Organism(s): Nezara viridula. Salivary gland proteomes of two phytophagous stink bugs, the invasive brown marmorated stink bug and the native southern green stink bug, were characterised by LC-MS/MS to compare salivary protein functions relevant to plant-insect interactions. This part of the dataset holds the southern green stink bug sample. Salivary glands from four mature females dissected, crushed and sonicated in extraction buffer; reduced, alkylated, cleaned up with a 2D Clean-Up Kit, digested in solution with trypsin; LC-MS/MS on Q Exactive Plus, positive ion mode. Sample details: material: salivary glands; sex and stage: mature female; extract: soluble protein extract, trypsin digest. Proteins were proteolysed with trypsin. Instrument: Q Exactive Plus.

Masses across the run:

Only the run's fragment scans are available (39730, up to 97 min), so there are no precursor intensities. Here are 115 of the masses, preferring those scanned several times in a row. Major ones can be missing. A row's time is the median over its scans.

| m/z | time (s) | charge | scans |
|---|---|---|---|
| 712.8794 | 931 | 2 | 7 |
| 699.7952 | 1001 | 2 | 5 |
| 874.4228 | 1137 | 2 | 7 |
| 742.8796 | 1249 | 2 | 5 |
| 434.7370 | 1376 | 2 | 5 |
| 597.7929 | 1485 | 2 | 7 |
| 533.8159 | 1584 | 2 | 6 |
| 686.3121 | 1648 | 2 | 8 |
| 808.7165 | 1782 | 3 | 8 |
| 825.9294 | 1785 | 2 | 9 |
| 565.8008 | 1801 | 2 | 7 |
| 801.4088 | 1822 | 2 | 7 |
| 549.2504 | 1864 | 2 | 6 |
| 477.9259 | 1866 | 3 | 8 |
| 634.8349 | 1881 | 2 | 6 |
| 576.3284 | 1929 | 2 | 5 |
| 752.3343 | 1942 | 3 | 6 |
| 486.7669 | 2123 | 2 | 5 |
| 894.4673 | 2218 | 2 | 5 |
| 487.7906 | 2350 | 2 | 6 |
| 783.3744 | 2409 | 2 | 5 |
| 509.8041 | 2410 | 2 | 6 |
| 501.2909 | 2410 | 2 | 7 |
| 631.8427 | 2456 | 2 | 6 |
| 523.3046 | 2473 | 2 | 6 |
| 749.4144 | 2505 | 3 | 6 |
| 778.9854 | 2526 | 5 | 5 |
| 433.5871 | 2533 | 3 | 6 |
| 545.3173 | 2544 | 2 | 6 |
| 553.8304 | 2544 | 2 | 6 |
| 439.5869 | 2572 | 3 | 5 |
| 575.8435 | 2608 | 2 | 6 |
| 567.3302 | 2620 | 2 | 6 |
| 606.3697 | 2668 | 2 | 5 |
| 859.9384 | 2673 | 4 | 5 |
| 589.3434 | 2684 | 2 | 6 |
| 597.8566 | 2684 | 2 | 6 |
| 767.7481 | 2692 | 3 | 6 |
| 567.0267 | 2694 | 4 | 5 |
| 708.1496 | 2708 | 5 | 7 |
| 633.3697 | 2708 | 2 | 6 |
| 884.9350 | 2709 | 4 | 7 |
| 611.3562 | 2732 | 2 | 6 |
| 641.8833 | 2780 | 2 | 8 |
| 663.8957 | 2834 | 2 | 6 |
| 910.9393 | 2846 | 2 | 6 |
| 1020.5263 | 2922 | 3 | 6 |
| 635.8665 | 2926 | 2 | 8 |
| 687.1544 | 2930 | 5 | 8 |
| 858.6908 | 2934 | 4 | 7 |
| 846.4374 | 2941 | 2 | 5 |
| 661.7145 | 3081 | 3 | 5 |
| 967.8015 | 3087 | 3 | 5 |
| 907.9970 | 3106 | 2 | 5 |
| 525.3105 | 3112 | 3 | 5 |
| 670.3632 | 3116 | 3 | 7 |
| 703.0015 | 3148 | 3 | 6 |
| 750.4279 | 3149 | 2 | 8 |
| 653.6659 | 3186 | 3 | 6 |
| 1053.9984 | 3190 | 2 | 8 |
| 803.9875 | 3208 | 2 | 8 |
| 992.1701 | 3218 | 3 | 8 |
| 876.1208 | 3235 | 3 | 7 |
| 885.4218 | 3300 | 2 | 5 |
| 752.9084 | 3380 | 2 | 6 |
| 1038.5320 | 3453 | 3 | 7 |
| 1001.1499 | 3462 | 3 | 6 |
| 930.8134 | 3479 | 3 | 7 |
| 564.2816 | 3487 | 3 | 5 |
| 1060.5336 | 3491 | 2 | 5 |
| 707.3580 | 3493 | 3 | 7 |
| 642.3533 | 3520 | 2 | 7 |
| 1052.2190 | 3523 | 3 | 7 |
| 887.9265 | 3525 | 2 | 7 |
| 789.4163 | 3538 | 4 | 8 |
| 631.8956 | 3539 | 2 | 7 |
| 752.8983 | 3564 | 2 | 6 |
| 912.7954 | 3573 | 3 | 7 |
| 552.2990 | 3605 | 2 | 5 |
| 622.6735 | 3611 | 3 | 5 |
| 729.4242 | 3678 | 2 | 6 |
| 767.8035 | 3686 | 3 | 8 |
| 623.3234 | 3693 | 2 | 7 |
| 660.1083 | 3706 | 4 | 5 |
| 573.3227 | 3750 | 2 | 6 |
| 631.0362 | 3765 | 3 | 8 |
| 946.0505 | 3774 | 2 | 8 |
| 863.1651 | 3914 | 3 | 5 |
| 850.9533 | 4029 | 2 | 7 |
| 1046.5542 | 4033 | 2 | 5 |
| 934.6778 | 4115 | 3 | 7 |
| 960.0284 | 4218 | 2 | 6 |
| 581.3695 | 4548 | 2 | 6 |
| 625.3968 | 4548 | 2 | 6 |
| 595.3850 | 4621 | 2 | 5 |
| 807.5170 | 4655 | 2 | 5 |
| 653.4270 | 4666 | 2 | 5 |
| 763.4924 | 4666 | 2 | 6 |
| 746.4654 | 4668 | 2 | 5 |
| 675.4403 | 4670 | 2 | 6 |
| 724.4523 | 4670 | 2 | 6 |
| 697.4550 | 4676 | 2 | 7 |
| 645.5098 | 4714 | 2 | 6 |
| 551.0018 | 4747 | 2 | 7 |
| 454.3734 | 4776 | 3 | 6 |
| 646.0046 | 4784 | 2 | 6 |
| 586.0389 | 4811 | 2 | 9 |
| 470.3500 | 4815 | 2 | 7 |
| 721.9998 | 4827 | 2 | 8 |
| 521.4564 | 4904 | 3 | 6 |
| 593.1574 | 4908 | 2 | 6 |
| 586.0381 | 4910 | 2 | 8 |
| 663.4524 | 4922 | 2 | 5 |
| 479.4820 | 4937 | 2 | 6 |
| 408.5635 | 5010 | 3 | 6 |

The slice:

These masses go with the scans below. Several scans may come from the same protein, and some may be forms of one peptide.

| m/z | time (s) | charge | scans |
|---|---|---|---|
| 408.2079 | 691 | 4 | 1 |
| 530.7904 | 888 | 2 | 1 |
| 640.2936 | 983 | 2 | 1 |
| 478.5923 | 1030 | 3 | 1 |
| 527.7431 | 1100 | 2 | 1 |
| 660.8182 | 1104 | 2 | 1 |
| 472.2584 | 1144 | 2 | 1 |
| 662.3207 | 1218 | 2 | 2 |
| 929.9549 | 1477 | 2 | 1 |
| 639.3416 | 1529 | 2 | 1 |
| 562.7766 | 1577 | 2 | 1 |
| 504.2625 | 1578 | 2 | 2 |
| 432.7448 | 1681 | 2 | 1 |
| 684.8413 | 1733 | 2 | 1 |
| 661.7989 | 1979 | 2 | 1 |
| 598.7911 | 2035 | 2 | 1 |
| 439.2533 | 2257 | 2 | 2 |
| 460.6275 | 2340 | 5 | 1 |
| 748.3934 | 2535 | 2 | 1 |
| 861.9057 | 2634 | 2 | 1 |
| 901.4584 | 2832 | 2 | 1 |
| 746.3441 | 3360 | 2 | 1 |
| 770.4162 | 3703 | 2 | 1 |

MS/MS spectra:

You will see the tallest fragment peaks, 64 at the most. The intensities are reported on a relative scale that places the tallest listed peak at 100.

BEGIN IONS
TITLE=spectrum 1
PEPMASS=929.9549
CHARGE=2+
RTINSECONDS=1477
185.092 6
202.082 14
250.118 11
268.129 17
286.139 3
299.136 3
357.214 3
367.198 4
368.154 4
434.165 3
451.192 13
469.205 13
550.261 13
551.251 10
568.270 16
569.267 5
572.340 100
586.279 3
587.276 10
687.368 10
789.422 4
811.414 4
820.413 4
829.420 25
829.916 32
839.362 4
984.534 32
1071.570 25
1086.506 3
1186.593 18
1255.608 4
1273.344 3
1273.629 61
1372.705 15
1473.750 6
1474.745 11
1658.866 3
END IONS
Fragment ions:
| m/z | ion |
|---|---|
| 572.340 | y6 |
| 687.368 | y7 |
| 984.534 | y10 |
| 1071.570 | y11 |
| 1186.593 | y12 |
| 1273.629 | y13 |
| 1372.705 | y14 |
| 1473.750 | y15 |
| 829.420 | y17++ |
| 202.082 | b2 |
| 299.136 | b3 |
| 586.279 | b6 |
| 1255.608 | y13-H2O |
| 820.413 | y17-H2O++ |
| 368.154 | b4-H2O |
| 469.205 | b5-H2O |
| 568.270 | b6-H2O |
| 569.267 | b6-NH3 |
| 185.092 | int. PS |
| 268.129 | int. PST-H2O |
| 286.139 | int. PST |
| 829.916 | y17++ 13C |
Sequence: SNPSTVSDSPVTDPGSAIK (99%)
Source protein: Adenosylhomocysteinase (NEZAVI_LOCUS4489, A0A9P0ECA4)

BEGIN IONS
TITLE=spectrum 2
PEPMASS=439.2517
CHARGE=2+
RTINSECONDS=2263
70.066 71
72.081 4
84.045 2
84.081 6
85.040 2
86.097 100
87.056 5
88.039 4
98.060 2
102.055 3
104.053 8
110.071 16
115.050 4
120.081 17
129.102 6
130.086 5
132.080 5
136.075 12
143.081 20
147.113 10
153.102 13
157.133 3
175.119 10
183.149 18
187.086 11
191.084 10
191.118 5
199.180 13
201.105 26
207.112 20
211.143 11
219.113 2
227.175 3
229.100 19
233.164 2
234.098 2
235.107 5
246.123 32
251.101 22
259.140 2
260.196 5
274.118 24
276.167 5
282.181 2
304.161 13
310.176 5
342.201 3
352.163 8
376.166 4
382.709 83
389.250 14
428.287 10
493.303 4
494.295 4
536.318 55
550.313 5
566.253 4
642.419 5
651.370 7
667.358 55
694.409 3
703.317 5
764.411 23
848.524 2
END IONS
Fragment ions:
| m/z | ion |
|---|---|
| 175.119 | y1 |
| 276.167 | y2 |
| 389.250 | y3 |
| 536.318 | y4 |
| 667.358 | y5 |
| 764.411 | y6 |
| 382.709 | y6++ |
| 211.143 | b2 |
| 259.140 | y2-NH3 |
| 183.149 | a2 |
| 201.105 | int. PM-CO |
| 229.100 | int. PM |
| 376.166 | int. PMF |
| 70.066 | Imm-P |
| 86.097 | Imm-L/I |
| 104.053 | Imm-M |
| 120.081 | Imm-F |
Sequence: LPMFLTR (99%)
Source protein: Cytosolic purine 5'-nucleotidase (NEZAVI_LOCUS1839, A0A9P0GYC1)

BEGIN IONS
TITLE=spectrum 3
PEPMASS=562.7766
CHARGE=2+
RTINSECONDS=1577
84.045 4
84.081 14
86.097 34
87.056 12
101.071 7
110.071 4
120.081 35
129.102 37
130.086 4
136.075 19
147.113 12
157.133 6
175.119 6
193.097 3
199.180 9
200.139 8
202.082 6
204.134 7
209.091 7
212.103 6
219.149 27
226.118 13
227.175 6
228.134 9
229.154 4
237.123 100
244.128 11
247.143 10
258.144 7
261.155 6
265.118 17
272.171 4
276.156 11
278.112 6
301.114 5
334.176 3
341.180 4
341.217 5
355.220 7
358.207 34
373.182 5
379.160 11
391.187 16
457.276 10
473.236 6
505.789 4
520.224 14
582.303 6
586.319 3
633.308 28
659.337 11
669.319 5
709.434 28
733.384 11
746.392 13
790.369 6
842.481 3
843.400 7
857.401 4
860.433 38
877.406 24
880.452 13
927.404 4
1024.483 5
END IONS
Fragment ions:
| m/z | ion |
|---|---|
| 147.113 | y1 |
| 276.156 | y2 |
| 520.224 | y4 |
| 633.308 | y5 |
| 746.392 | y6 |
| 860.433 | y7 |
| 265.118 | b2 |
| 379.160 | b3 |
| 129.102 | y1-H2O |
| 130.086 | y1-NH3 |
| 258.144 | y2-H2O |
| 843.400 | y7-NH3 |
| 237.123 | a2 |
| 199.180 | int. IL-CO |
| 200.139 | int. NI-CO |
| 227.175 | int. IL |
| 228.134 | int. NI |
| 278.112 | int. YN |
| 341.217 | int. NIL |
| 84.045 | Imm-E-H2O |
| 84.081 | Imm-K-NH3 |
| 86.097 | Imm-L/I |
| 87.056 | Imm-N |
| 136.075 | Imm-Y |
Sequence: TYNILEDEK (99%)
Source protein: Cytosolic purine 5'-nucleotidase (NEZAVI_LOCUS1839, A0A9P0GYC1)

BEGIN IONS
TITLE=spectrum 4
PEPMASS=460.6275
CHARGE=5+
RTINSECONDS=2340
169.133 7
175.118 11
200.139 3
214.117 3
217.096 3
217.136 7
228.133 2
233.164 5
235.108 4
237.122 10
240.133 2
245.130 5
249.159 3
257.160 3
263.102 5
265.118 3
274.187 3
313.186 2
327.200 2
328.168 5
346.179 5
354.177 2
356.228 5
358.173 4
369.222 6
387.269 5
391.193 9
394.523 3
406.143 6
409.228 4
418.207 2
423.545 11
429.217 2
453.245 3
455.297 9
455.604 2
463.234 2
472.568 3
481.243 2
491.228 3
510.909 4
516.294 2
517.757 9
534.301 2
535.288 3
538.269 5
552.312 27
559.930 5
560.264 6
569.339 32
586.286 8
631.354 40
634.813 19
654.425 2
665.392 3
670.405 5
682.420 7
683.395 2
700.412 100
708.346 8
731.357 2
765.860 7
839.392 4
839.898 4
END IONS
Fragment ions:
| m/z | ion |
|---|---|
| 175.118 | y1 |
| 409.228 | y3 |
| 538.269 | y4 |
| 517.757 | y9++ |
| 586.286 | y10++ |
| 391.193 | y10+++ |
| 634.813 | y11++ |
| 423.545 | y11+++ |
| 708.346 | y12++ |
| 472.568 | y12+++ |
| 765.860 | y13++ |
| 510.909 | y13+++ |
| 839.392 | y14++ |
| 559.930 | y14+++ |
| 245.130 | b2 |
| 346.179 | b3 |
| 328.168 | b3-H2O |
| 491.228 | b4-H2O |
| 217.136 | a2 |
| 560.264 | y14+++ 13C |
| 839.898 | y14++ 13C |
Sequence: IMTYLFDFPHGARPDEPHR (99%)
Source protein: Cytosolic purine 5'-nucleotidase (NEZAVI_LOCUS1839, A0A9P0GYC1)

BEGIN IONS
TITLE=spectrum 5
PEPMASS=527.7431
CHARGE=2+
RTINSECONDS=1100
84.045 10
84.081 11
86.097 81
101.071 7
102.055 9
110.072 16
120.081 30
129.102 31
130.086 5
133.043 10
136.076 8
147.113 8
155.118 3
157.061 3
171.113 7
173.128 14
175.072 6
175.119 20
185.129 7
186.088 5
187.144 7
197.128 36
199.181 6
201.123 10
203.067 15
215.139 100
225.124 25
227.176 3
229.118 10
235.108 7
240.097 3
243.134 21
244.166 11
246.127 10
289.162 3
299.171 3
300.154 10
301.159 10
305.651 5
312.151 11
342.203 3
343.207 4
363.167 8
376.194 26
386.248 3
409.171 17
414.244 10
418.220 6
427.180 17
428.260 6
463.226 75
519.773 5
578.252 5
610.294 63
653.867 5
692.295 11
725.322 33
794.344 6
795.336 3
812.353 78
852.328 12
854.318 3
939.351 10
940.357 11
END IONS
Fragment ions:
| m/z | ion |
|---|---|
| 175.119 | y1 |
| 289.162 | y2 |
| 376.194 | y3 |
| 463.226 | y4 |
| 610.294 | y5 |
| 305.651 | y5++ |
| 725.322 | y6 |
| 363.167 | y6++ |
| 812.353 | y7 |
| 243.134 | b2 |
| 794.344 | y7-H2O |
| 225.124 | b2-H2O |
| 427.180 | b4-H2O |
| 102.055 | a1 |
| 215.139 | a2 |
| 157.061 | int. SS-H2O |
| 175.072 | int. SS |
| 203.067 | int. SD |
| 235.108 | int. FS |
| 84.045 | Imm-E-H2O |
| 86.097 | Imm-L/I |
| 120.081 | Imm-F |
Sequence: ELSDFSSNR (99%)
Source protein: Golgin subfamily A conserved domain-containing protein (NEZAVI_LOCUS103, A0A9P0E6T8)
Probable second peptide in the scan: LSC(+57.02)NC(+57.02)GWR/2 at m/z 526.72, with b2 201.123, y3 418.220, y4 578.252, y5 692.295, y6 852.328, y7 939.351

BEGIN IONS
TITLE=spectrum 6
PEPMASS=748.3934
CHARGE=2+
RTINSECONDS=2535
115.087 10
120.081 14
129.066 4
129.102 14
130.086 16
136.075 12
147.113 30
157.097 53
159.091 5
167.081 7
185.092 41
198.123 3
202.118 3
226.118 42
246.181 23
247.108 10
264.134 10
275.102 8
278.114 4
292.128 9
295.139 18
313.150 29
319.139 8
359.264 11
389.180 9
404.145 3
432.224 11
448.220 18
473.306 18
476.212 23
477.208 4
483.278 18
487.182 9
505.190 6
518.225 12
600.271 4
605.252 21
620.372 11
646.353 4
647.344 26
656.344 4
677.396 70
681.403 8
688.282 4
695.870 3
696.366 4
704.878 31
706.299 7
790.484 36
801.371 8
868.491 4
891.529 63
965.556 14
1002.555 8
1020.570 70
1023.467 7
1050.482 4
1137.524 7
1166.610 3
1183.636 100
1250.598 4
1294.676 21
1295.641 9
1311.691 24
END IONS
Fragment ions:
| m/z | ion |
|---|---|
| 147.113 | y1 |
| 246.181 | y2 |
| 359.264 | y3 |
| 473.306 | y4 |
| 620.372 | y5 |
| 677.396 | y6 |
| 790.484 | y7 |
| 891.529 | y8 |
| 1020.570 | y9 |
| 1183.636 | y10 |
| 1311.691 | y11 |
| 656.344 | y11++ |
| 704.878 | y12++ |
| 185.092 | b2 |
| 313.150 | b3 |
| 476.212 | b4 |
| 605.252 | b5 |
| 706.299 | b6 |
| 1023.467 | b9 |
| 1137.524 | b10 |
| 1250.598 | b11 |
| 129.102 | y1-H2O |
| 130.086 | y1-NH3 |
| 1002.555 | y9-H2O |
| 1166.610 | y10-NH3 |
| 1294.676 | y11-NH3 |
| 647.344 | y11-H2O++ |
| 695.870 | y12-H2O++ |
| 696.366 | y12-NH3++ |
| 167.081 | b2-H2O |
| 295.139 | b3-H2O |
| 688.282 | b6-H2O |
| 801.371 | b7-H2O |
| 157.097 | a2 |
| 448.220 | a4 |
| 198.123 | int. PQ-CO |
| 226.118 | int. PQ |
| 264.134 | int. QY-CO |
| 292.128 | int. QY |
| 319.139 | int. GFN |
| 389.180 | int. PQY |
| 432.224 | int. LGFN |
| 518.225 | int. PQYE |
| 120.081 | Imm-F |
| 136.075 | Imm-Y |
Sequence: SPQYETLGFNLVK (99%)
Source protein: Cytosolic purine 5'-nucleotidase (NEZAVI_LOCUS1839, A0A9P0GYC1)

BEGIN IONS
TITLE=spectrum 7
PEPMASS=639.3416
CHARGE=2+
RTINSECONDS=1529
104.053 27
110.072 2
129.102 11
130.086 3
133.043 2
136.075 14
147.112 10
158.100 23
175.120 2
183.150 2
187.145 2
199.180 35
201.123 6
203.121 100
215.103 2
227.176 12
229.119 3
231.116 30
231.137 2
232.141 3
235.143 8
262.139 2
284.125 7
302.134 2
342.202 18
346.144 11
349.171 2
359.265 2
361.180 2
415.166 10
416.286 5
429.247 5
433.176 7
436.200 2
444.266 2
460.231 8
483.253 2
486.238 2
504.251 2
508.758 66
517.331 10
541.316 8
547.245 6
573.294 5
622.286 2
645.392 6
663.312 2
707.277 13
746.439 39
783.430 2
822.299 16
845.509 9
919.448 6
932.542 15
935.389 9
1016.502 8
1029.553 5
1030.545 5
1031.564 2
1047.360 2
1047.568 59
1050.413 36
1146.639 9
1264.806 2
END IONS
Fragment ions:
| m/z | ion |
|---|---|
| 147.112 | y1 |
| 359.265 | y3 |
| 416.286 | y4 |
| 517.331 | y5 |
| 645.392 | y6 |
| 746.439 | y7 |
| 845.509 | y8 |
| 932.542 | y9 |
| 1047.568 | y10 |
| 1146.639 | y11 |
| 231.116 | b2 |
| 346.144 | b3 |
| 433.176 | b4 |
| 129.102 | y1-H2O |
| 130.086 | y1-NH3 |
| 1029.553 | y10-H2O |
| 1030.545 | y10-NH3 |
| 415.166 | b4-H2O |
| 203.121 | a2 |
| 201.123 | int. VT |
| 215.103 | int. VD |
| 284.125 | int. VDS-H2O |
| 302.134 | int. VDS |
| 104.053 | Imm-M |
Sequence: MVDSVTQTGLVK (99%)
Source protein: Golgin subfamily A conserved domain-containing protein (NEZAVI_LOCUS103, A0A9P0E6T8)
Probable second peptide in the scan: LIDLDC(+57.02)GEEGR/2 at m/z 638.80, with y1 175.120, b2 227.176, y2 232.141, b3 342.202, y3 361.180, y5 547.245, y6 707.277, y7 822.299, y8 935.389, y9 1050.413

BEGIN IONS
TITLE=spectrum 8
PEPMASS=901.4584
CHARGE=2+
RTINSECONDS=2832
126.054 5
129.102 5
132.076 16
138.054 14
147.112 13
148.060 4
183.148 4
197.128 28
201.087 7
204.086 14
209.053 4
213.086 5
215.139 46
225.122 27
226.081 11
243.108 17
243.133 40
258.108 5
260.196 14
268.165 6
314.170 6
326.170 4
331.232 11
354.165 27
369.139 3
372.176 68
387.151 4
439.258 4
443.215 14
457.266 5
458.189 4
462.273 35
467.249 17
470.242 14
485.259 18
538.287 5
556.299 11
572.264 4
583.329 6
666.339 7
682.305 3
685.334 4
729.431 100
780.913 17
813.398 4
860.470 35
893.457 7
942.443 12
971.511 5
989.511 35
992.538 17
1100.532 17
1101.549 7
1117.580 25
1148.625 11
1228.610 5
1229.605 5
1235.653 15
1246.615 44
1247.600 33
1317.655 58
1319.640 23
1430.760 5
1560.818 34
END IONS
Fragment ions:
| m/z | ion |
|---|---|
| 147.112 | y1 |
| 260.196 | y2 |
| 331.232 | y3 |
| 462.273 | y4 |
| 729.431 | y7 |
| 860.470 | y8 |
| 989.511 | y9 |
| 1117.580 | y10 |
| 1246.615 | y11 |
| 1317.655 | y12 |
| 243.133 | b2 |
| 372.176 | b3 |
| 485.259 | b4 |
| 556.299 | b5 |
| 685.334 | b6 |
| 813.398 | b7 |
| 942.443 | b8 |
| 129.102 | y1-H2O |
| 971.511 | y9-H2O |
| 1100.532 | y10-NH3 |
| 1228.610 | y11-H2O |
| 1229.605 | y11-NH3 |
| 225.122 | b2-H2O |
| 354.165 | b3-H2O |
| 467.249 | b4-H2O |
| 538.287 | b5-H2O |
| 215.139 | a2 |
| 457.266 | a4 |
| 201.087 | int. AE |
| 258.108 | int. EQ |
| 268.165 | int. PGI |
| 314.170 | int. EIA |
| 369.139 | int. EQE-H2O |
| 387.151 | int. EQE |
| 443.215 | int. EIAE |
| 458.189 | int. AEQE |
| 470.242 | int. PGIMA |
| 583.329 | int. PGIMAL |
Sequence: EIEIAEQEMPGIMALK (99%)
Source protein: Adenosylhomocysteinase (NEZAVI_LOCUS4489, A0A9P0ECA4)

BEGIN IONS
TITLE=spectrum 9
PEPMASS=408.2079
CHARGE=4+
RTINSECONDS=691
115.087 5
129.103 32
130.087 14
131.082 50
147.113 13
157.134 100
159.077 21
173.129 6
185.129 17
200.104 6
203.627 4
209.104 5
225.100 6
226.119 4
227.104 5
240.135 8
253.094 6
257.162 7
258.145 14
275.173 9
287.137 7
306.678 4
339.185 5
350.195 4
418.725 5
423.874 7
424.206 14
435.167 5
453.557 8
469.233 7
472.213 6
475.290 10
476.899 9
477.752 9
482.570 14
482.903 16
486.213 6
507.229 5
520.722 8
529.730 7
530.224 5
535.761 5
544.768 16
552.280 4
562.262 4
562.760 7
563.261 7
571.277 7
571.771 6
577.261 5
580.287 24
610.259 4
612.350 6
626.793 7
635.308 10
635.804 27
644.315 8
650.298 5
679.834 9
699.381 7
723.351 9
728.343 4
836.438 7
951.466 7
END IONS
Fragment ions:
| m/z | ion |
|---|---|
| 147.113 | y1 |
| 275.173 | y2 |
| 475.290 | y4 |
| 612.350 | y5 |
| 306.678 | y5++ |
| 699.381 | y6 |
| 350.195 | y6++ |
| 836.438 | y7 |
| 418.725 | y7++ |
| 951.466 | y8 |
| 544.768 | y9++ |
| 580.287 | y10++ |
| 644.315 | y11++ |
| 679.834 | y12++ |
| 453.557 | y12+++ |
| 723.351 | y13++ |
| 482.570 | y13+++ |
| 185.129 | b2 |
| 129.103 | y1-H2O |
| 130.087 | y1-NH3 |
| 257.162 | y2-H2O |
| 258.145 | y2-NH3 |
| 535.761 | y9-H2O++ |
| 571.277 | y10-H2O++ |
| 571.771 | y10-NH3++ |
| 635.308 | y11-H2O++ |
| 635.804 | y11-NH3++ |
| 157.134 | a2 |
| 131.082 | int. SA-CO |
| 159.077 | int. SA |
| 200.104 | int. AQ |
| 209.104 | int. AH |
| 225.100 | int. HS |
| 253.094 | int. HD |
| 287.137 | int. SAQ |
| 482.903 | y13+++ 13C |
Sequence: ALSAQAHDHSHSIQK (99%)
Source protein: Uncharacterized protein (NEZAVI_LOCUS529, A0A9P0E614)

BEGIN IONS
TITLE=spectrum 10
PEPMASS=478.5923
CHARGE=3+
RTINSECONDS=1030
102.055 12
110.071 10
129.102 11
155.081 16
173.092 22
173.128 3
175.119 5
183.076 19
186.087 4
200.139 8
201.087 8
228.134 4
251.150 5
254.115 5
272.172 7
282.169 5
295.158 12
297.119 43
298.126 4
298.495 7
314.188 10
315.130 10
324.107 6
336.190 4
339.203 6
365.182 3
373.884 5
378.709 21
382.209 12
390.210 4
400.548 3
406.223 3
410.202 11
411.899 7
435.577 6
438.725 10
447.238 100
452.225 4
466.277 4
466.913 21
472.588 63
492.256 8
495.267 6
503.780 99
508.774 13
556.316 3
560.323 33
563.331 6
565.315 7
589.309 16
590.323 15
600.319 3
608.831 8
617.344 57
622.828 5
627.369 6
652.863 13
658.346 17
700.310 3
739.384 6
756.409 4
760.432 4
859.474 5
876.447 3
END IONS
Fragment ions:
| m/z | ion |
|---|---|
| 175.119 | y1 |
| 272.172 | y2 |
| 627.369 | y5 |
| 314.188 | y5++ |
| 756.409 | y6 |
| 378.709 | y6++ |
| 447.238 | y7++ |
| 503.780 | y8++ |
| 560.323 | y9++ |
| 373.884 | y9+++ |
| 617.344 | y10++ |
| 411.899 | y10+++ |
| 652.863 | y11++ |
| 435.577 | y11+++ |
| 201.087 | b2 |
| 315.130 | b3 |
| 739.384 | y6-NH3 |
| 876.447 | y7-NH3 |
| 438.725 | y7-NH3++ |
| 495.267 | y8-NH3++ |
| 608.831 | y10-NH3++ |
| 183.076 | b2-H2O |
| 297.119 | b3-H2O |
| 410.202 | b4-H2O |
| 102.055 | a1 |
| 173.092 | a2 |
| 472.588 | precursor-H2O+++ |
| 186.087 | int. AN |
| 200.139 | int. NL-CO |
| 228.134 | int. NL |
| 251.150 | int. LH |
| 110.071 | Imm-H |
Sequence: EANLLHEAQRPR (99%)
Source protein: Uncharacterized protein (NEZAVI_LOCUS529, A0A9P0E614)

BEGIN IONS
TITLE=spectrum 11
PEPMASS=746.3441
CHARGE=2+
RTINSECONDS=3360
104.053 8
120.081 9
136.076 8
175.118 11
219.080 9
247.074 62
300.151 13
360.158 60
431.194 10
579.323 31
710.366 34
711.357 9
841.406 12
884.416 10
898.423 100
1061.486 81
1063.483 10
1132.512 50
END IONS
Fragment ions:
| m/z | ion |
|---|---|
| 175.118 | y1 |
| 579.323 | y5 |
| 710.366 | y6 |
| 841.406 | y7 |
| 898.423 | y8 |
| 1061.486 | y9 |
| 1132.512 | y10 |
| 247.074 | b2 |
| 360.158 | b3 |
| 431.194 | b4 |
| 219.080 | a2 |
| 104.053 | Imm-M |
| 120.081 | Imm-F |
| 136.076 | Imm-Y |
Sequence: MDLAYGMMGSLFR (99%)
Source protein: Cytosolic purine 5'-nucleotidase (NEZAVI_LOCUS1839, A0A9P0GYC1)

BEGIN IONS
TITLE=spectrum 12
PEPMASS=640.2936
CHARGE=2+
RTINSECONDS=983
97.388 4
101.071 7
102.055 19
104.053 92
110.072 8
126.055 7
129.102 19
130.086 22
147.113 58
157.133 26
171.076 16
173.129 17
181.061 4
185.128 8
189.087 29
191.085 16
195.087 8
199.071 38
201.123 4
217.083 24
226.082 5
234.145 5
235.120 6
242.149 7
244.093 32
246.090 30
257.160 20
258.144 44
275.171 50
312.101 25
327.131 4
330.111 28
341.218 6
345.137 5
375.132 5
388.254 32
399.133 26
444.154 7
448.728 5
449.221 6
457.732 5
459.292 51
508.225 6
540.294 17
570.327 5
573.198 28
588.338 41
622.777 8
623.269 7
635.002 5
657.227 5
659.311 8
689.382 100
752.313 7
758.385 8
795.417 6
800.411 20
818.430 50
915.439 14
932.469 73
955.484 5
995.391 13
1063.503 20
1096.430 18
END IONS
Fragment ions:
| m/z | ion |
|---|---|
| 147.113 | y1 |
| 275.171 | y2 |
| 388.254 | y3 |
| 459.292 | y4 |
| 588.338 | y5 |
| 689.382 | y6 |
| 818.430 | y7 |
| 932.469 | y8 |
| 1063.503 | y9 |
| 217.083 | b2 |
| 129.102 | y1-H2O |
| 130.086 | y1-NH3 |
| 257.160 | y2-H2O |
| 258.144 | y2-NH3 |
| 570.327 | y5-H2O |
| 800.411 | y7-H2O |
| 915.439 | y8-NH3 |
| 457.732 | y8-H2O++ |
| 199.071 | b2-H2O |
| 330.111 | b3-H2O |
| 444.154 | b4-H2O |
| 573.198 | b5-H2O |
| 102.055 | a1 |
| 189.087 | a2 |
| 157.133 | int. AI-CO |
| 185.128 | int. AI |
| 226.082 | int. NE-H2O |
| 242.149 | int. IQ |
| 244.093 | int. NE |
| 246.090 | int. MN |
| 375.132 | int. MNE |
| 101.071 | Imm-Q |
| 104.053 | Imm-M |
Sequence: ESMNETEAIQK (99%)
Source protein: Golgin subfamily A conserved domain-containing protein (NEZAVI_LOCUS103, A0A9P0E6T8)

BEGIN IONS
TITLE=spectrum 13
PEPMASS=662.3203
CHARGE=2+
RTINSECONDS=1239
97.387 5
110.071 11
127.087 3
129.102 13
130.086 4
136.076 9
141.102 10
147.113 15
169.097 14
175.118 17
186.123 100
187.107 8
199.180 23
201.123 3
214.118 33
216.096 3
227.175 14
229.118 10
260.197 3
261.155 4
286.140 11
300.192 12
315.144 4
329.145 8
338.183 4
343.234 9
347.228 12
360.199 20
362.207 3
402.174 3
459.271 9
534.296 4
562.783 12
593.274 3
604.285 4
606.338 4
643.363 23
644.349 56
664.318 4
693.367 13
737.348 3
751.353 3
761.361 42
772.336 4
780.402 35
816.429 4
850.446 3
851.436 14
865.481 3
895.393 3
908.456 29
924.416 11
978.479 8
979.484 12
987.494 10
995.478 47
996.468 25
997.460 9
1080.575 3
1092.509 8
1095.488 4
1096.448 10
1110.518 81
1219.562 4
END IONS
Fragment ions:
| m/z | ion |
|---|---|
| 175.118 | y1 |
| 360.199 | y3 |
| 459.271 | y4 |
| 606.338 | y5 |
| 693.367 | y6 |
| 780.402 | y7 |
| 851.436 | y8 |
| 908.456 | y9 |
| 1110.518 | y11 |
| 214.118 | b2 |
| 329.145 | b3 |
| 338.183 | y6-H2O++ |
| 1092.509 | y11-H2O |
| 186.123 | a2 |
| 216.096 | int. SGA |
Sequence: NVDSGASSFVGQR (99%)
Source protein: Adenosylhomocysteinase (NEZAVI_LOCUS4489, A0A9P0ECA4)

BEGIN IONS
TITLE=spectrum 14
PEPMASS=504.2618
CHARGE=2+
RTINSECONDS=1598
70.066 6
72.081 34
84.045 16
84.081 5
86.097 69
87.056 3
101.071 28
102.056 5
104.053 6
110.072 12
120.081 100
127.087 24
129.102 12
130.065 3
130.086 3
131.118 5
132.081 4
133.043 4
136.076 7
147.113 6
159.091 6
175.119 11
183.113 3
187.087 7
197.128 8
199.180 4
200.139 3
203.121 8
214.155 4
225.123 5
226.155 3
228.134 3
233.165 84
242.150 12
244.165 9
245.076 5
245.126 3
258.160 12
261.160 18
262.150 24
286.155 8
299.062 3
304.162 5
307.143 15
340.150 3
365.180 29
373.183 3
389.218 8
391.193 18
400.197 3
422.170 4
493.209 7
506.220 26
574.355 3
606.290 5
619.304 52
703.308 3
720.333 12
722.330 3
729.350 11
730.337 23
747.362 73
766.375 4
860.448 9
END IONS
Fragment ions:
| m/z | ion |
|---|---|
| 175.119 | y1 |
| 262.150 | y2 |
| 391.193 | y3 |
| 506.220 | y4 |
| 619.304 | y5 |
| 747.362 | y6 |
| 860.448 | y7 |
| 261.160 | b2 |
| 389.218 | b3 |
| 245.126 | y2-NH3 |
| 373.183 | y3-H2O |
| 730.337 | y6-NH3 |
| 365.180 | y6-H2O++ |
| 729.350 | b6-NH3 |
| 233.165 | a2 |
| 214.155 | int. LQ-CO |
| 242.150 | int. LQ |
| 245.076 | int. DE |
| 84.045 | Imm-E-H2O |
| 86.097 | Imm-L/I |
| 101.071 | Imm-Q |
| 102.056 | Imm-E |
| 120.081 | Imm-F |
Sequence: FLQLDESR (99%)
Source protein: Cytosolic purine 5'-nucleotidase (NEZAVI_LOCUS1839, A0A9P0GYC1)

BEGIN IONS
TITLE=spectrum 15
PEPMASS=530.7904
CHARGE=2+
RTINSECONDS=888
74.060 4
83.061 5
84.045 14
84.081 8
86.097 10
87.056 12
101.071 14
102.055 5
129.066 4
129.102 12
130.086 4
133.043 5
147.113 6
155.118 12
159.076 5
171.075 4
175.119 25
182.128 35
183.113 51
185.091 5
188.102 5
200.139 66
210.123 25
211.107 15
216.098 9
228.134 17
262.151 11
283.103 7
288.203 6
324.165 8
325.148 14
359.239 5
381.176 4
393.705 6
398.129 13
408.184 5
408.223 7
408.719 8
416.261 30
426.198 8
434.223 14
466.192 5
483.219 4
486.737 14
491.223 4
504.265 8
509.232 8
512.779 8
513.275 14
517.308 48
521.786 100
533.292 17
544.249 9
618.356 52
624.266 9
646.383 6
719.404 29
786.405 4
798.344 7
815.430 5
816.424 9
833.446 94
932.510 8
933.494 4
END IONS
Fragment ions:
| m/z | ion |
|---|---|
| 175.119 | y1 |
| 288.203 | y2 |
| 359.239 | y3 |
| 416.261 | y4 |
| 517.308 | y5 |
| 618.356 | y6 |
| 719.404 | y7 |
| 833.446 | y8 |
| 932.510 | y9 |
| 228.134 | b2 |
| 815.430 | y8-H2O |
| 816.424 | y8-NH3 |
| 408.223 | y8-H2O++ |
| 210.123 | b2-H2O |
| 211.107 | b2-NH3 |
| 324.165 | b3-H2O |
| 325.148 | b3-NH3 |
| 426.198 | b4-NH3 |
| 101.071 | a1 |
| 200.139 | a2 |
| 521.786 | precursor-H2O++ |
| 129.066 | int. GA |
| 159.076 | int. TG |
| 188.102 | int. NT-CO |
| 216.098 | int. NT |
| 74.060 | Imm-T |
| 84.045 | Imm-Q-NH3 |
| 86.097 | Imm-L/I |
| 87.056 | Imm-N |
Sequence: QVNTTTGALR (99%)
Source protein: Cytosolic purine 5'-nucleotidase (NEZAVI_LOCUS1839, A0A9P0GYC1)

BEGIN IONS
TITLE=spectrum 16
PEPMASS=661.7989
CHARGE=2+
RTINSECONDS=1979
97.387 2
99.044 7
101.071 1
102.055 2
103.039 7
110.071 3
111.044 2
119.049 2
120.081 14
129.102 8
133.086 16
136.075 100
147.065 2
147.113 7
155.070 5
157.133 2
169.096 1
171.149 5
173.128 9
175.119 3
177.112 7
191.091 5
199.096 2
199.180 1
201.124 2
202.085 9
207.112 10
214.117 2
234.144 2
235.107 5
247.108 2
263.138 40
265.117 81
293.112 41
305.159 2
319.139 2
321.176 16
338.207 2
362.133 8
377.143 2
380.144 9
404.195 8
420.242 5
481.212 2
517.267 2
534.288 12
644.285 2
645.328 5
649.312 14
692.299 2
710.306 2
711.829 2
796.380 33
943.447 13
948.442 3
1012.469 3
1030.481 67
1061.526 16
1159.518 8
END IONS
Fragment ions:
| m/z | ion |
|---|---|
| 147.113 | y1 |
| 234.144 | y2 |
| 321.176 | y3 |
| 420.242 | y4 |
| 534.288 | y5 |
| 649.312 | y6 |
| 796.380 | y7 |
| 943.447 | y8 |
| 1030.481 | y9 |
| 1159.518 | y10 |
| 293.112 | b2 |
| 380.144 | b3 |
| 129.102 | y1-H2O |
| 1012.469 | y9-H2O |
| 362.133 | b3-H2O |
| 265.117 | a2 |
| 207.112 | int. SF-CO |
| 214.117 | int. NV |
| 235.107 | int. SF |
| 377.143 | int. FDN |
| 102.055 | Imm-E |
| 120.081 | Imm-F |
| 136.075 | Imm-Y |
Sequence: YESFFDNVSSK (99%)
Source protein: Golgin subfamily A conserved domain-containing protein (NEZAVI_LOCUS103, A0A9P0E6T8)

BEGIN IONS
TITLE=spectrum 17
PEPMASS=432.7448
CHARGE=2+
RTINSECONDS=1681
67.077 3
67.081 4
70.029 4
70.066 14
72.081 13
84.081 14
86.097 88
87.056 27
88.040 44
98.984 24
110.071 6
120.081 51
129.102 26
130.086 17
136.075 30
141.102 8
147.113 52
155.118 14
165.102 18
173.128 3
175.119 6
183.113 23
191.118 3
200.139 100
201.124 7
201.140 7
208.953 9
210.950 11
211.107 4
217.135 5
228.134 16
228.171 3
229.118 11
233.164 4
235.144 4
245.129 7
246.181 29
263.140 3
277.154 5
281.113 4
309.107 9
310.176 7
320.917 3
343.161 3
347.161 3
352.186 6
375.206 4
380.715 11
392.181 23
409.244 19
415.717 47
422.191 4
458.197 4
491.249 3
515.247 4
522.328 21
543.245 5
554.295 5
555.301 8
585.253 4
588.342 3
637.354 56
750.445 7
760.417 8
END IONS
Fragment ions:
| m/z | ion |
|---|---|
| 147.113 | y1 |
| 246.181 | y2 |
| 409.244 | y3 |
| 522.328 | y4 |
| 637.354 | y5 |
| 750.445 | y6 |
| 228.134 | b2 |
| 343.161 | b3 |
| 129.102 | y1-H2O |
| 130.086 | y1-NH3 |
| 228.171 | y2-H2O |
| 310.176 | y5-H2O++ |
| 211.107 | b2-NH3 |
| 87.056 | a1 |
| 200.139 | a2 |
| 201.124 | int. LD-CO |
| 229.118 | int. LD |
| 235.144 | int. YV-CO |
| 263.140 | int. YV |
| 277.154 | int. LY |
| 392.181 | int. DLY |
| 491.249 | int. DLYV |
| 72.081 | Imm-V |
| 84.081 | Imm-K-NH3 |
| 86.097 | Imm-L/I |
| 88.040 | Imm-D |
| 136.075 | Imm-Y |
| 201.140 | a2 13C |
Sequence: NLDLYVK (99%)
Source protein: Cytosolic purine 5'-nucleotidase (NEZAVI_LOCUS1839, A0A9P0GYC1)

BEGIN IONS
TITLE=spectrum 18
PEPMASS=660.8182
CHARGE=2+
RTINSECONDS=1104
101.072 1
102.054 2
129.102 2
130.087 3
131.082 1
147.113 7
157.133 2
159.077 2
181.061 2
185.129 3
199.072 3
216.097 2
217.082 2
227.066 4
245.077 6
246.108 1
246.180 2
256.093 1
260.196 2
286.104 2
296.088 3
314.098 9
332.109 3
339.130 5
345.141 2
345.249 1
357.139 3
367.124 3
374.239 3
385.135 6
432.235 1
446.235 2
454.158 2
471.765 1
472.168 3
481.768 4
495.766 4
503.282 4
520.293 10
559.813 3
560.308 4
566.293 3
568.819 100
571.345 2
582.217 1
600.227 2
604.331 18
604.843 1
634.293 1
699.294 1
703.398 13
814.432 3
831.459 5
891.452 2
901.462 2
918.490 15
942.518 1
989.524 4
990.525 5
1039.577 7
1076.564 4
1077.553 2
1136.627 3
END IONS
Fragment ions:
| m/z | ion |
|---|---|
| 147.113 | y1 |
| 260.196 | y2 |
| 374.239 | y3 |
| 503.282 | y4 |
| 604.331 | y5 |
| 703.398 | y6 |
| 831.459 | y7 |
| 918.490 | y8 |
| 989.524 | y9 |
| 1076.564 | y10 |
| 245.077 | b2 |
| 332.109 | b3 |
| 129.102 | y1-H2O |
| 130.087 | y1-NH3 |
| 814.432 | y7-NH3 |
| 901.462 | y8-NH3 |
| 227.066 | b2-H2O |
| 314.098 | b3-H2O |
| 385.135 | b4-H2O |
| 472.168 | b5-H2O |
| 600.227 | b6-H2O |
| 699.294 | b7-H2O |
| 102.054 | a1 |
| 217.082 | a2 |
| 246.108 | int. SAS |
| 345.141 | int. TEN |
| 101.072 | Imm-Q |
| 990.525 | y9 13C |
Sequence: EDSASQVTENIK (99%)
Source protein: Uncharacterized protein (NEZAVI_LOCUS529, A0A9P0E614)
Probable second peptide in the scan: LAPPNEKPEVVK/2 at m/z 660.88, with b2 185.129, y2 246.180, y3 345.249, y5 571.345, y9 1039.577, y10 1136.627

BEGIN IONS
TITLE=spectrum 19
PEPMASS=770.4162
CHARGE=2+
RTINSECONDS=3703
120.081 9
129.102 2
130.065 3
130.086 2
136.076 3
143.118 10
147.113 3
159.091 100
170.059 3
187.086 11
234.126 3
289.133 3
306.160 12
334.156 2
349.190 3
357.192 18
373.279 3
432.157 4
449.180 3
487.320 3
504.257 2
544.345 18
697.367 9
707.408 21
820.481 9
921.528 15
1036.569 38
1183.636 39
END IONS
Fragment ions:
| m/z | ion |
|---|---|
| 147.113 | y1 |
| 373.279 | y3 |
| 487.320 | y4 |
| 544.345 | y5 |
| 707.408 | y6 |
| 820.481 | y7 |
| 921.528 | y8 |
| 1036.569 | y9 |
| 1183.636 | y10 |
| 357.192 | b3 |
| 504.257 | b4 |
| 129.102 | y1-H2O |
| 130.086 | y1-NH3 |
| 143.118 | a2 |
| 306.160 | int. WF-CO |
| 334.156 | int. WF |
| 449.180 | int. WFD |
| 120.081 | Imm-F |
| 136.076 | Imm-Y |
| 159.091 | Imm-W |
Sequence: GLWFDTLYGNLLK (99%)
Source protein: Cytosolic purine 5'-nucleotidase (NEZAVI_LOCUS1839, A0A9P0GYC1)

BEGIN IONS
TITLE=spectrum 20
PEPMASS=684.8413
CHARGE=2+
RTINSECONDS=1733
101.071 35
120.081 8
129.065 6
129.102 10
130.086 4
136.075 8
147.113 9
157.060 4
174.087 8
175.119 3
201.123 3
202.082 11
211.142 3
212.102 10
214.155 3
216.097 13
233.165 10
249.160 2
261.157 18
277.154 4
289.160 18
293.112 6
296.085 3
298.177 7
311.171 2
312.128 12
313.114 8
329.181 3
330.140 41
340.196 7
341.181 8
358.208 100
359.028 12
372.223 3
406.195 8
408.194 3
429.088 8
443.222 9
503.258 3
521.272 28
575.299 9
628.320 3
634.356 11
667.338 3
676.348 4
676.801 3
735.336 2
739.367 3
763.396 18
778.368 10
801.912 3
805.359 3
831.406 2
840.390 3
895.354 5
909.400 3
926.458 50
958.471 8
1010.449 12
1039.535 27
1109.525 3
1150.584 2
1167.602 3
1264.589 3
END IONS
Fragment ions:
| m/z | ion |
|---|---|
| 147.113 | y1 |
| 261.157 | y2 |
| 358.208 | y3 |
| 521.272 | y4 |
| 634.356 | y5 |
| 763.396 | y6 |
| 926.458 | y7 |
| 1039.535 | y8 |
| 1167.602 | y9 |
| 202.082 | b2 |
| 330.140 | b3 |
| 443.222 | b4 |
| 735.336 | b6 |
| 129.102 | y1-H2O |
| 130.086 | y1-NH3 |
| 340.196 | y3-H2O |
| 341.181 | y3-NH3 |
| 503.258 | y4-H2O |
| 1150.584 | y9-NH3 |
| 575.299 | y9-H2O++ |
| 312.128 | b3-H2O |
| 313.114 | b3-NH3 |
| 174.087 | a2 |
| 212.102 | int. PN |
| 216.097 | int. SQ |
| 249.160 | int. IY-CO |
| 277.154 | int. IY |
| 293.112 | int. YE |
| 311.171 | int. SQI-H2O |
| 329.181 | int. SQI |
| 406.195 | int. IYE |
| 101.071 | Imm-Q |
| 136.075 | Imm-Y |
Sequence: NSQIYELYPNK (99%)
Source protein: Cytosolic purine 5'-nucleotidase (NEZAVI_LOCUS1839, A0A9P0GYC1)

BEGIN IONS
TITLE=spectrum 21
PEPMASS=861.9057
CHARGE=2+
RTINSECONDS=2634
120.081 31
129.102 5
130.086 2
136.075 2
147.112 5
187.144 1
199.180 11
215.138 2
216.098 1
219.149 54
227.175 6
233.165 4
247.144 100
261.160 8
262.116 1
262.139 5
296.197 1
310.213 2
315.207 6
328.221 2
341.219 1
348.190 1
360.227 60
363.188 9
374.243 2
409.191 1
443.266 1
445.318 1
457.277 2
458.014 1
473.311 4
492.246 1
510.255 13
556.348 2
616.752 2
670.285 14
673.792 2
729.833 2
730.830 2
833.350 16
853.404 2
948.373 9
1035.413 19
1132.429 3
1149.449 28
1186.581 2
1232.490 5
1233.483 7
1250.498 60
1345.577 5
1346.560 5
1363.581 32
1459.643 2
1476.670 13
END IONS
Fragment ions:
| m/z | ion |
|---|---|
| 147.112 | y1 |
| 262.139 | y2 |
| 363.188 | y3 |
| 510.255 | y4 |
| 670.285 | y5 |
| 833.350 | y6 |
| 948.373 | y7 |
| 1035.413 | y8 |
| 1149.449 | y9 |
| 1250.498 | y10 |
| 1363.581 | y11 |
| 1476.670 | y12 |
| 247.144 | b2 |
| 360.227 | b3 |
| 473.311 | b4 |
| 129.102 | y1-H2O |
| 130.086 | y1-NH3 |
| 492.246 | y4-H2O |
| 1132.429 | y9-NH3 |
| 1232.490 | y10-H2O |
| 616.752 | y10-H2O++ |
| 1345.577 | y11-H2O |
| 1346.560 | y11-NH3 |
| 1459.643 | y12-NH3 |
| 729.833 | y12-H2O++ |
| 556.348 | b5-H2O |
| 219.149 | a2 |
| 445.318 | a4 |
| 187.144 | int. LT-CO |
| 199.180 | int. LL-CO |
| 215.138 | int. LT |
| 216.098 | int. TN |
| 227.175 | int. LL |
| 233.165 | int. FL-CO |
| 261.160 | int. FL |
| 310.213 | int. LLT-H2O |
| 328.221 | int. LLT |
| 374.243 | int. FLL |
| 120.081 | Imm-F |
| 136.075 | Imm-Y |
| 1233.483 | y10-H2O 13C |
Sequence: VFLLTNSDYC(+57.02)FTDK (99%)
Source protein: Cytosolic purine 5'-nucleotidase (NEZAVI_LOCUS1839, A0A9P0GYC1)

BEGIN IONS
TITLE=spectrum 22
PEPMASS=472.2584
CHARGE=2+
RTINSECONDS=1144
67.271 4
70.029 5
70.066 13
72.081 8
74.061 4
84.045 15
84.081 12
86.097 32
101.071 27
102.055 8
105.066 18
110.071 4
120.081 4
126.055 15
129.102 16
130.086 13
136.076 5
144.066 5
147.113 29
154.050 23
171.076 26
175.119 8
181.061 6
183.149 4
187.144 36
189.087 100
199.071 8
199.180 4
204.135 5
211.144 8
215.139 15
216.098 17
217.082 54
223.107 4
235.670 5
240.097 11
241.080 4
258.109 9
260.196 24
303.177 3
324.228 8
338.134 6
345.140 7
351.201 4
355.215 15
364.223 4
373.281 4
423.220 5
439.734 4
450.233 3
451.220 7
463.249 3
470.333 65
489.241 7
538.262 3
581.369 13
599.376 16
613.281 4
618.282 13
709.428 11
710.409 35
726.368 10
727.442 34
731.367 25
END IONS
Fragment ions:
| m/z | ion |
|---|---|
| 147.113 | y1 |
| 260.196 | y2 |
| 373.281 | y3 |
| 470.333 | y4 |
| 235.670 | y4++ |
| 599.376 | y5 |
| 364.223 | y6++ |
| 217.082 | b2 |
| 345.140 | b3 |
| 129.102 | y1-H2O |
| 130.086 | y1-NH3 |
| 581.369 | y5-H2O |
| 709.428 | y6-H2O |
| 710.409 | y6-NH3 |
| 355.215 | y6-H2O++ |
| 199.071 | b2-H2O |
| 189.087 | a2 |
| 463.249 | precursor-H2O++ |
| 183.149 | int. PL-CO |
| 211.144 | int. PL |
| 240.097 | int. EQ-H2O |
| 258.109 | int. EQ |
| 324.228 | int. PLL |
| 70.066 | Imm-P |
| 84.045 | Imm-E-H2O |
| 84.081 | Imm-K-NH3 |
| 86.097 | Imm-L/I |
| 101.071 | Imm-Q |
| 102.055 | Imm-E |
Sequence: SEQEPLLK (99%)
Source protein: Uncharacterized protein (NEZAVI_LOCUS529, A0A9P0E614)

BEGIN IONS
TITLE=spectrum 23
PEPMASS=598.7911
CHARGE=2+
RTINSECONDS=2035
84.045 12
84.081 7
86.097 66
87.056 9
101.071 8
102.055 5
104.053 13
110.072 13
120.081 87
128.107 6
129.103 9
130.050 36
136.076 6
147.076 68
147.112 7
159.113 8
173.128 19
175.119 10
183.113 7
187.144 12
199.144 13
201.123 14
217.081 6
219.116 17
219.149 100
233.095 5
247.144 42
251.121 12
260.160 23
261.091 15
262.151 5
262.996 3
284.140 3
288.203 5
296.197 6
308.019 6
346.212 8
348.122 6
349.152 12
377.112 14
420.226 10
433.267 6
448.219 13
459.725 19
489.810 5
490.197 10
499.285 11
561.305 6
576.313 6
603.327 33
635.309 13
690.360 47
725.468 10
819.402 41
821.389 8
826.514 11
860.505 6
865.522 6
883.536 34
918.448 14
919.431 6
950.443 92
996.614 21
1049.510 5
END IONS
Fragment ions:
| m/z | ion |
|---|---|
| 175.119 | y1 |
| 262.151 | y2 |
| 603.327 | y5 |
| 690.360 | y6 |
| 819.402 | y7 |
| 950.443 | y8 |
| 1049.510 | y9 |
| 247.144 | b2 |
| 219.149 | a2 |
| 217.081 | int. ES |
| 233.095 | int. ME-CO |
| 261.091 | int. ME |
| 348.122 | int. MES |
| 84.045 | Imm-E-H2O |
| 86.097 | Imm-L/I |
| 102.055 | Imm-E |
| 104.053 | Imm-M |
| 120.081 | Imm-F |
Sequence: FVMESPMISR (99%)
Source protein: Cytosolic purine 5'-nucleotidase (NEZAVI_LOCUS1839, A0A9P0GYC1)
Probable second peptide in the scan: VTLGTQPIVLR/2 at m/z 598.87, with b2 201.123, y2 288.203, y6 725.468, y7 826.514, y8 883.536, y9 996.614

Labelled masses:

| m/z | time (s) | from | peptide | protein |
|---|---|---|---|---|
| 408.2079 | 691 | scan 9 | ALSAQAHDHSHSIQK | Uncharacterized protein (A0A9P0E614) |
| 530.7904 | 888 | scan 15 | QVNTTTGALR | Cytosolic purine 5'-nucleotidase (A0A9P0GYC1) |
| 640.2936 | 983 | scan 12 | ESMNETEAIQK | Golgin subfamily A conserved domain-containing protein (A0A9P0E6T8) |
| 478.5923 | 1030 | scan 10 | EANLLHEAQRPR | Uncharacterized protein (A0A9P0E614) |
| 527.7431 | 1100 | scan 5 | ELSDFSSNR | Golgin subfamily A conserved domain-containing protein (A0A9P0E6T8) |
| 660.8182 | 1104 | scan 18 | EDSASQVTENIK | Uncharacterized protein (A0A9P0E614) |
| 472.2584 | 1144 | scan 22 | SEQEPLLK | Uncharacterized protein (A0A9P0E614) |
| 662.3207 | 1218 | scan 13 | NVDSGASSFVGQR | Adenosylhomocysteinase (A0A9P0ECA4) |
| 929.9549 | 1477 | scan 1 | SNPSTVSDSPVTDPGSAIK | Adenosylhomocysteinase (A0A9P0ECA4) |
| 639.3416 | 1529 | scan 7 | MVDSVTQTGLVK | Golgin subfamily A conserved domain-containing protein (A0A9P0E6T8) |
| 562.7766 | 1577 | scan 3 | TYNILEDEK | Cytosolic purine 5'-nucleotidase (A0A9P0GYC1) |
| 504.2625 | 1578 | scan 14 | FLQLDESR | Cytosolic purine 5'-nucleotidase (A0A9P0GYC1) |
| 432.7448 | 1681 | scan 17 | NLDLYVK | Cytosolic purine 5'-nucleotidase (A0A9P0GYC1) |
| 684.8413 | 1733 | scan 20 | NSQIYELYPNK | Cytosolic purine 5'-nucleotidase (A0A9P0GYC1) |
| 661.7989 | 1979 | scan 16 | YESFFDNVSSK | Golgin subfamily A conserved domain-containing protein (A0A9P0E6T8) |
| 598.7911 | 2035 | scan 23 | FVMESPMISR | Cytosolic purine 5'-nucleotidase (A0A9P0GYC1) |
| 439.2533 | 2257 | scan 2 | LPMFLTR | Cytosolic purine 5'-nucleotidase (A0A9P0GYC1) |
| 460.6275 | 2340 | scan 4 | IMTYLFDFPHGARPDEPHR | Cytosolic purine 5'-nucleotidase (A0A9P0GYC1) |
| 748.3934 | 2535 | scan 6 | SPQYETLGFNLVK | Cytosolic purine 5'-nucleotidase (A0A9P0GYC1) |
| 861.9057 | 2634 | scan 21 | VFLLTNSDYC(+57.02)FTDK | Cytosolic purine 5'-nucleotidase (A0A9P0GYC1) |
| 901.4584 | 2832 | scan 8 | EIEIAEQEMPGIMALK | Adenosylhomocysteinase (A0A9P0ECA4) |
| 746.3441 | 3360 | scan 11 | MDLAYGMMGSLFR | Cytosolic purine 5'-nucleotidase (A0A9P0GYC1) |
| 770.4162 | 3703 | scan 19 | GLWFDTLYGNLLK | Cytosolic purine 5'-nucleotidase (A0A9P0GYC1) |

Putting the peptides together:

- Scans 1, 8 and 13: 3 peptides of Adenosylhomocysteinase (NEZAVI_LOCUS4489, A0A9P0ECA4). These scans cover residues 12-43 and 117-132 of its 528 residues.
- Scans 2, 3, 4, 6, 11, 14, 15, 17, 19, 20, 21 and 23: 12 peptides of Cytosolic purine 5'-nucleotidase (NEZAVI_LOCUS1839, A0A9P0GYC1). These scans cover residues 10-22, 47-59, 78-96, 168-174, 179-185, 193-225, 252-261, 378-390, 444-453 and 456-464 of its 522 residues.
- Scans 5, 7, 12 and 16: 4 peptides of Golgin subfamily A conserved domain-containing protein (NEZAVI_LOCUS103, A0A9P0E6T8). These scans cover residues 104-114, 283-291, 458-468 and 588-599 of its 763 residues.
- Scans 9, 10, 18 and 22: 4 peptides of Uncharacterized protein (NEZAVI_LOCUS529, A0A9P0E614). These scans cover residues 63-74, 114-121, 143-157 and 240-251 of its 343 residues.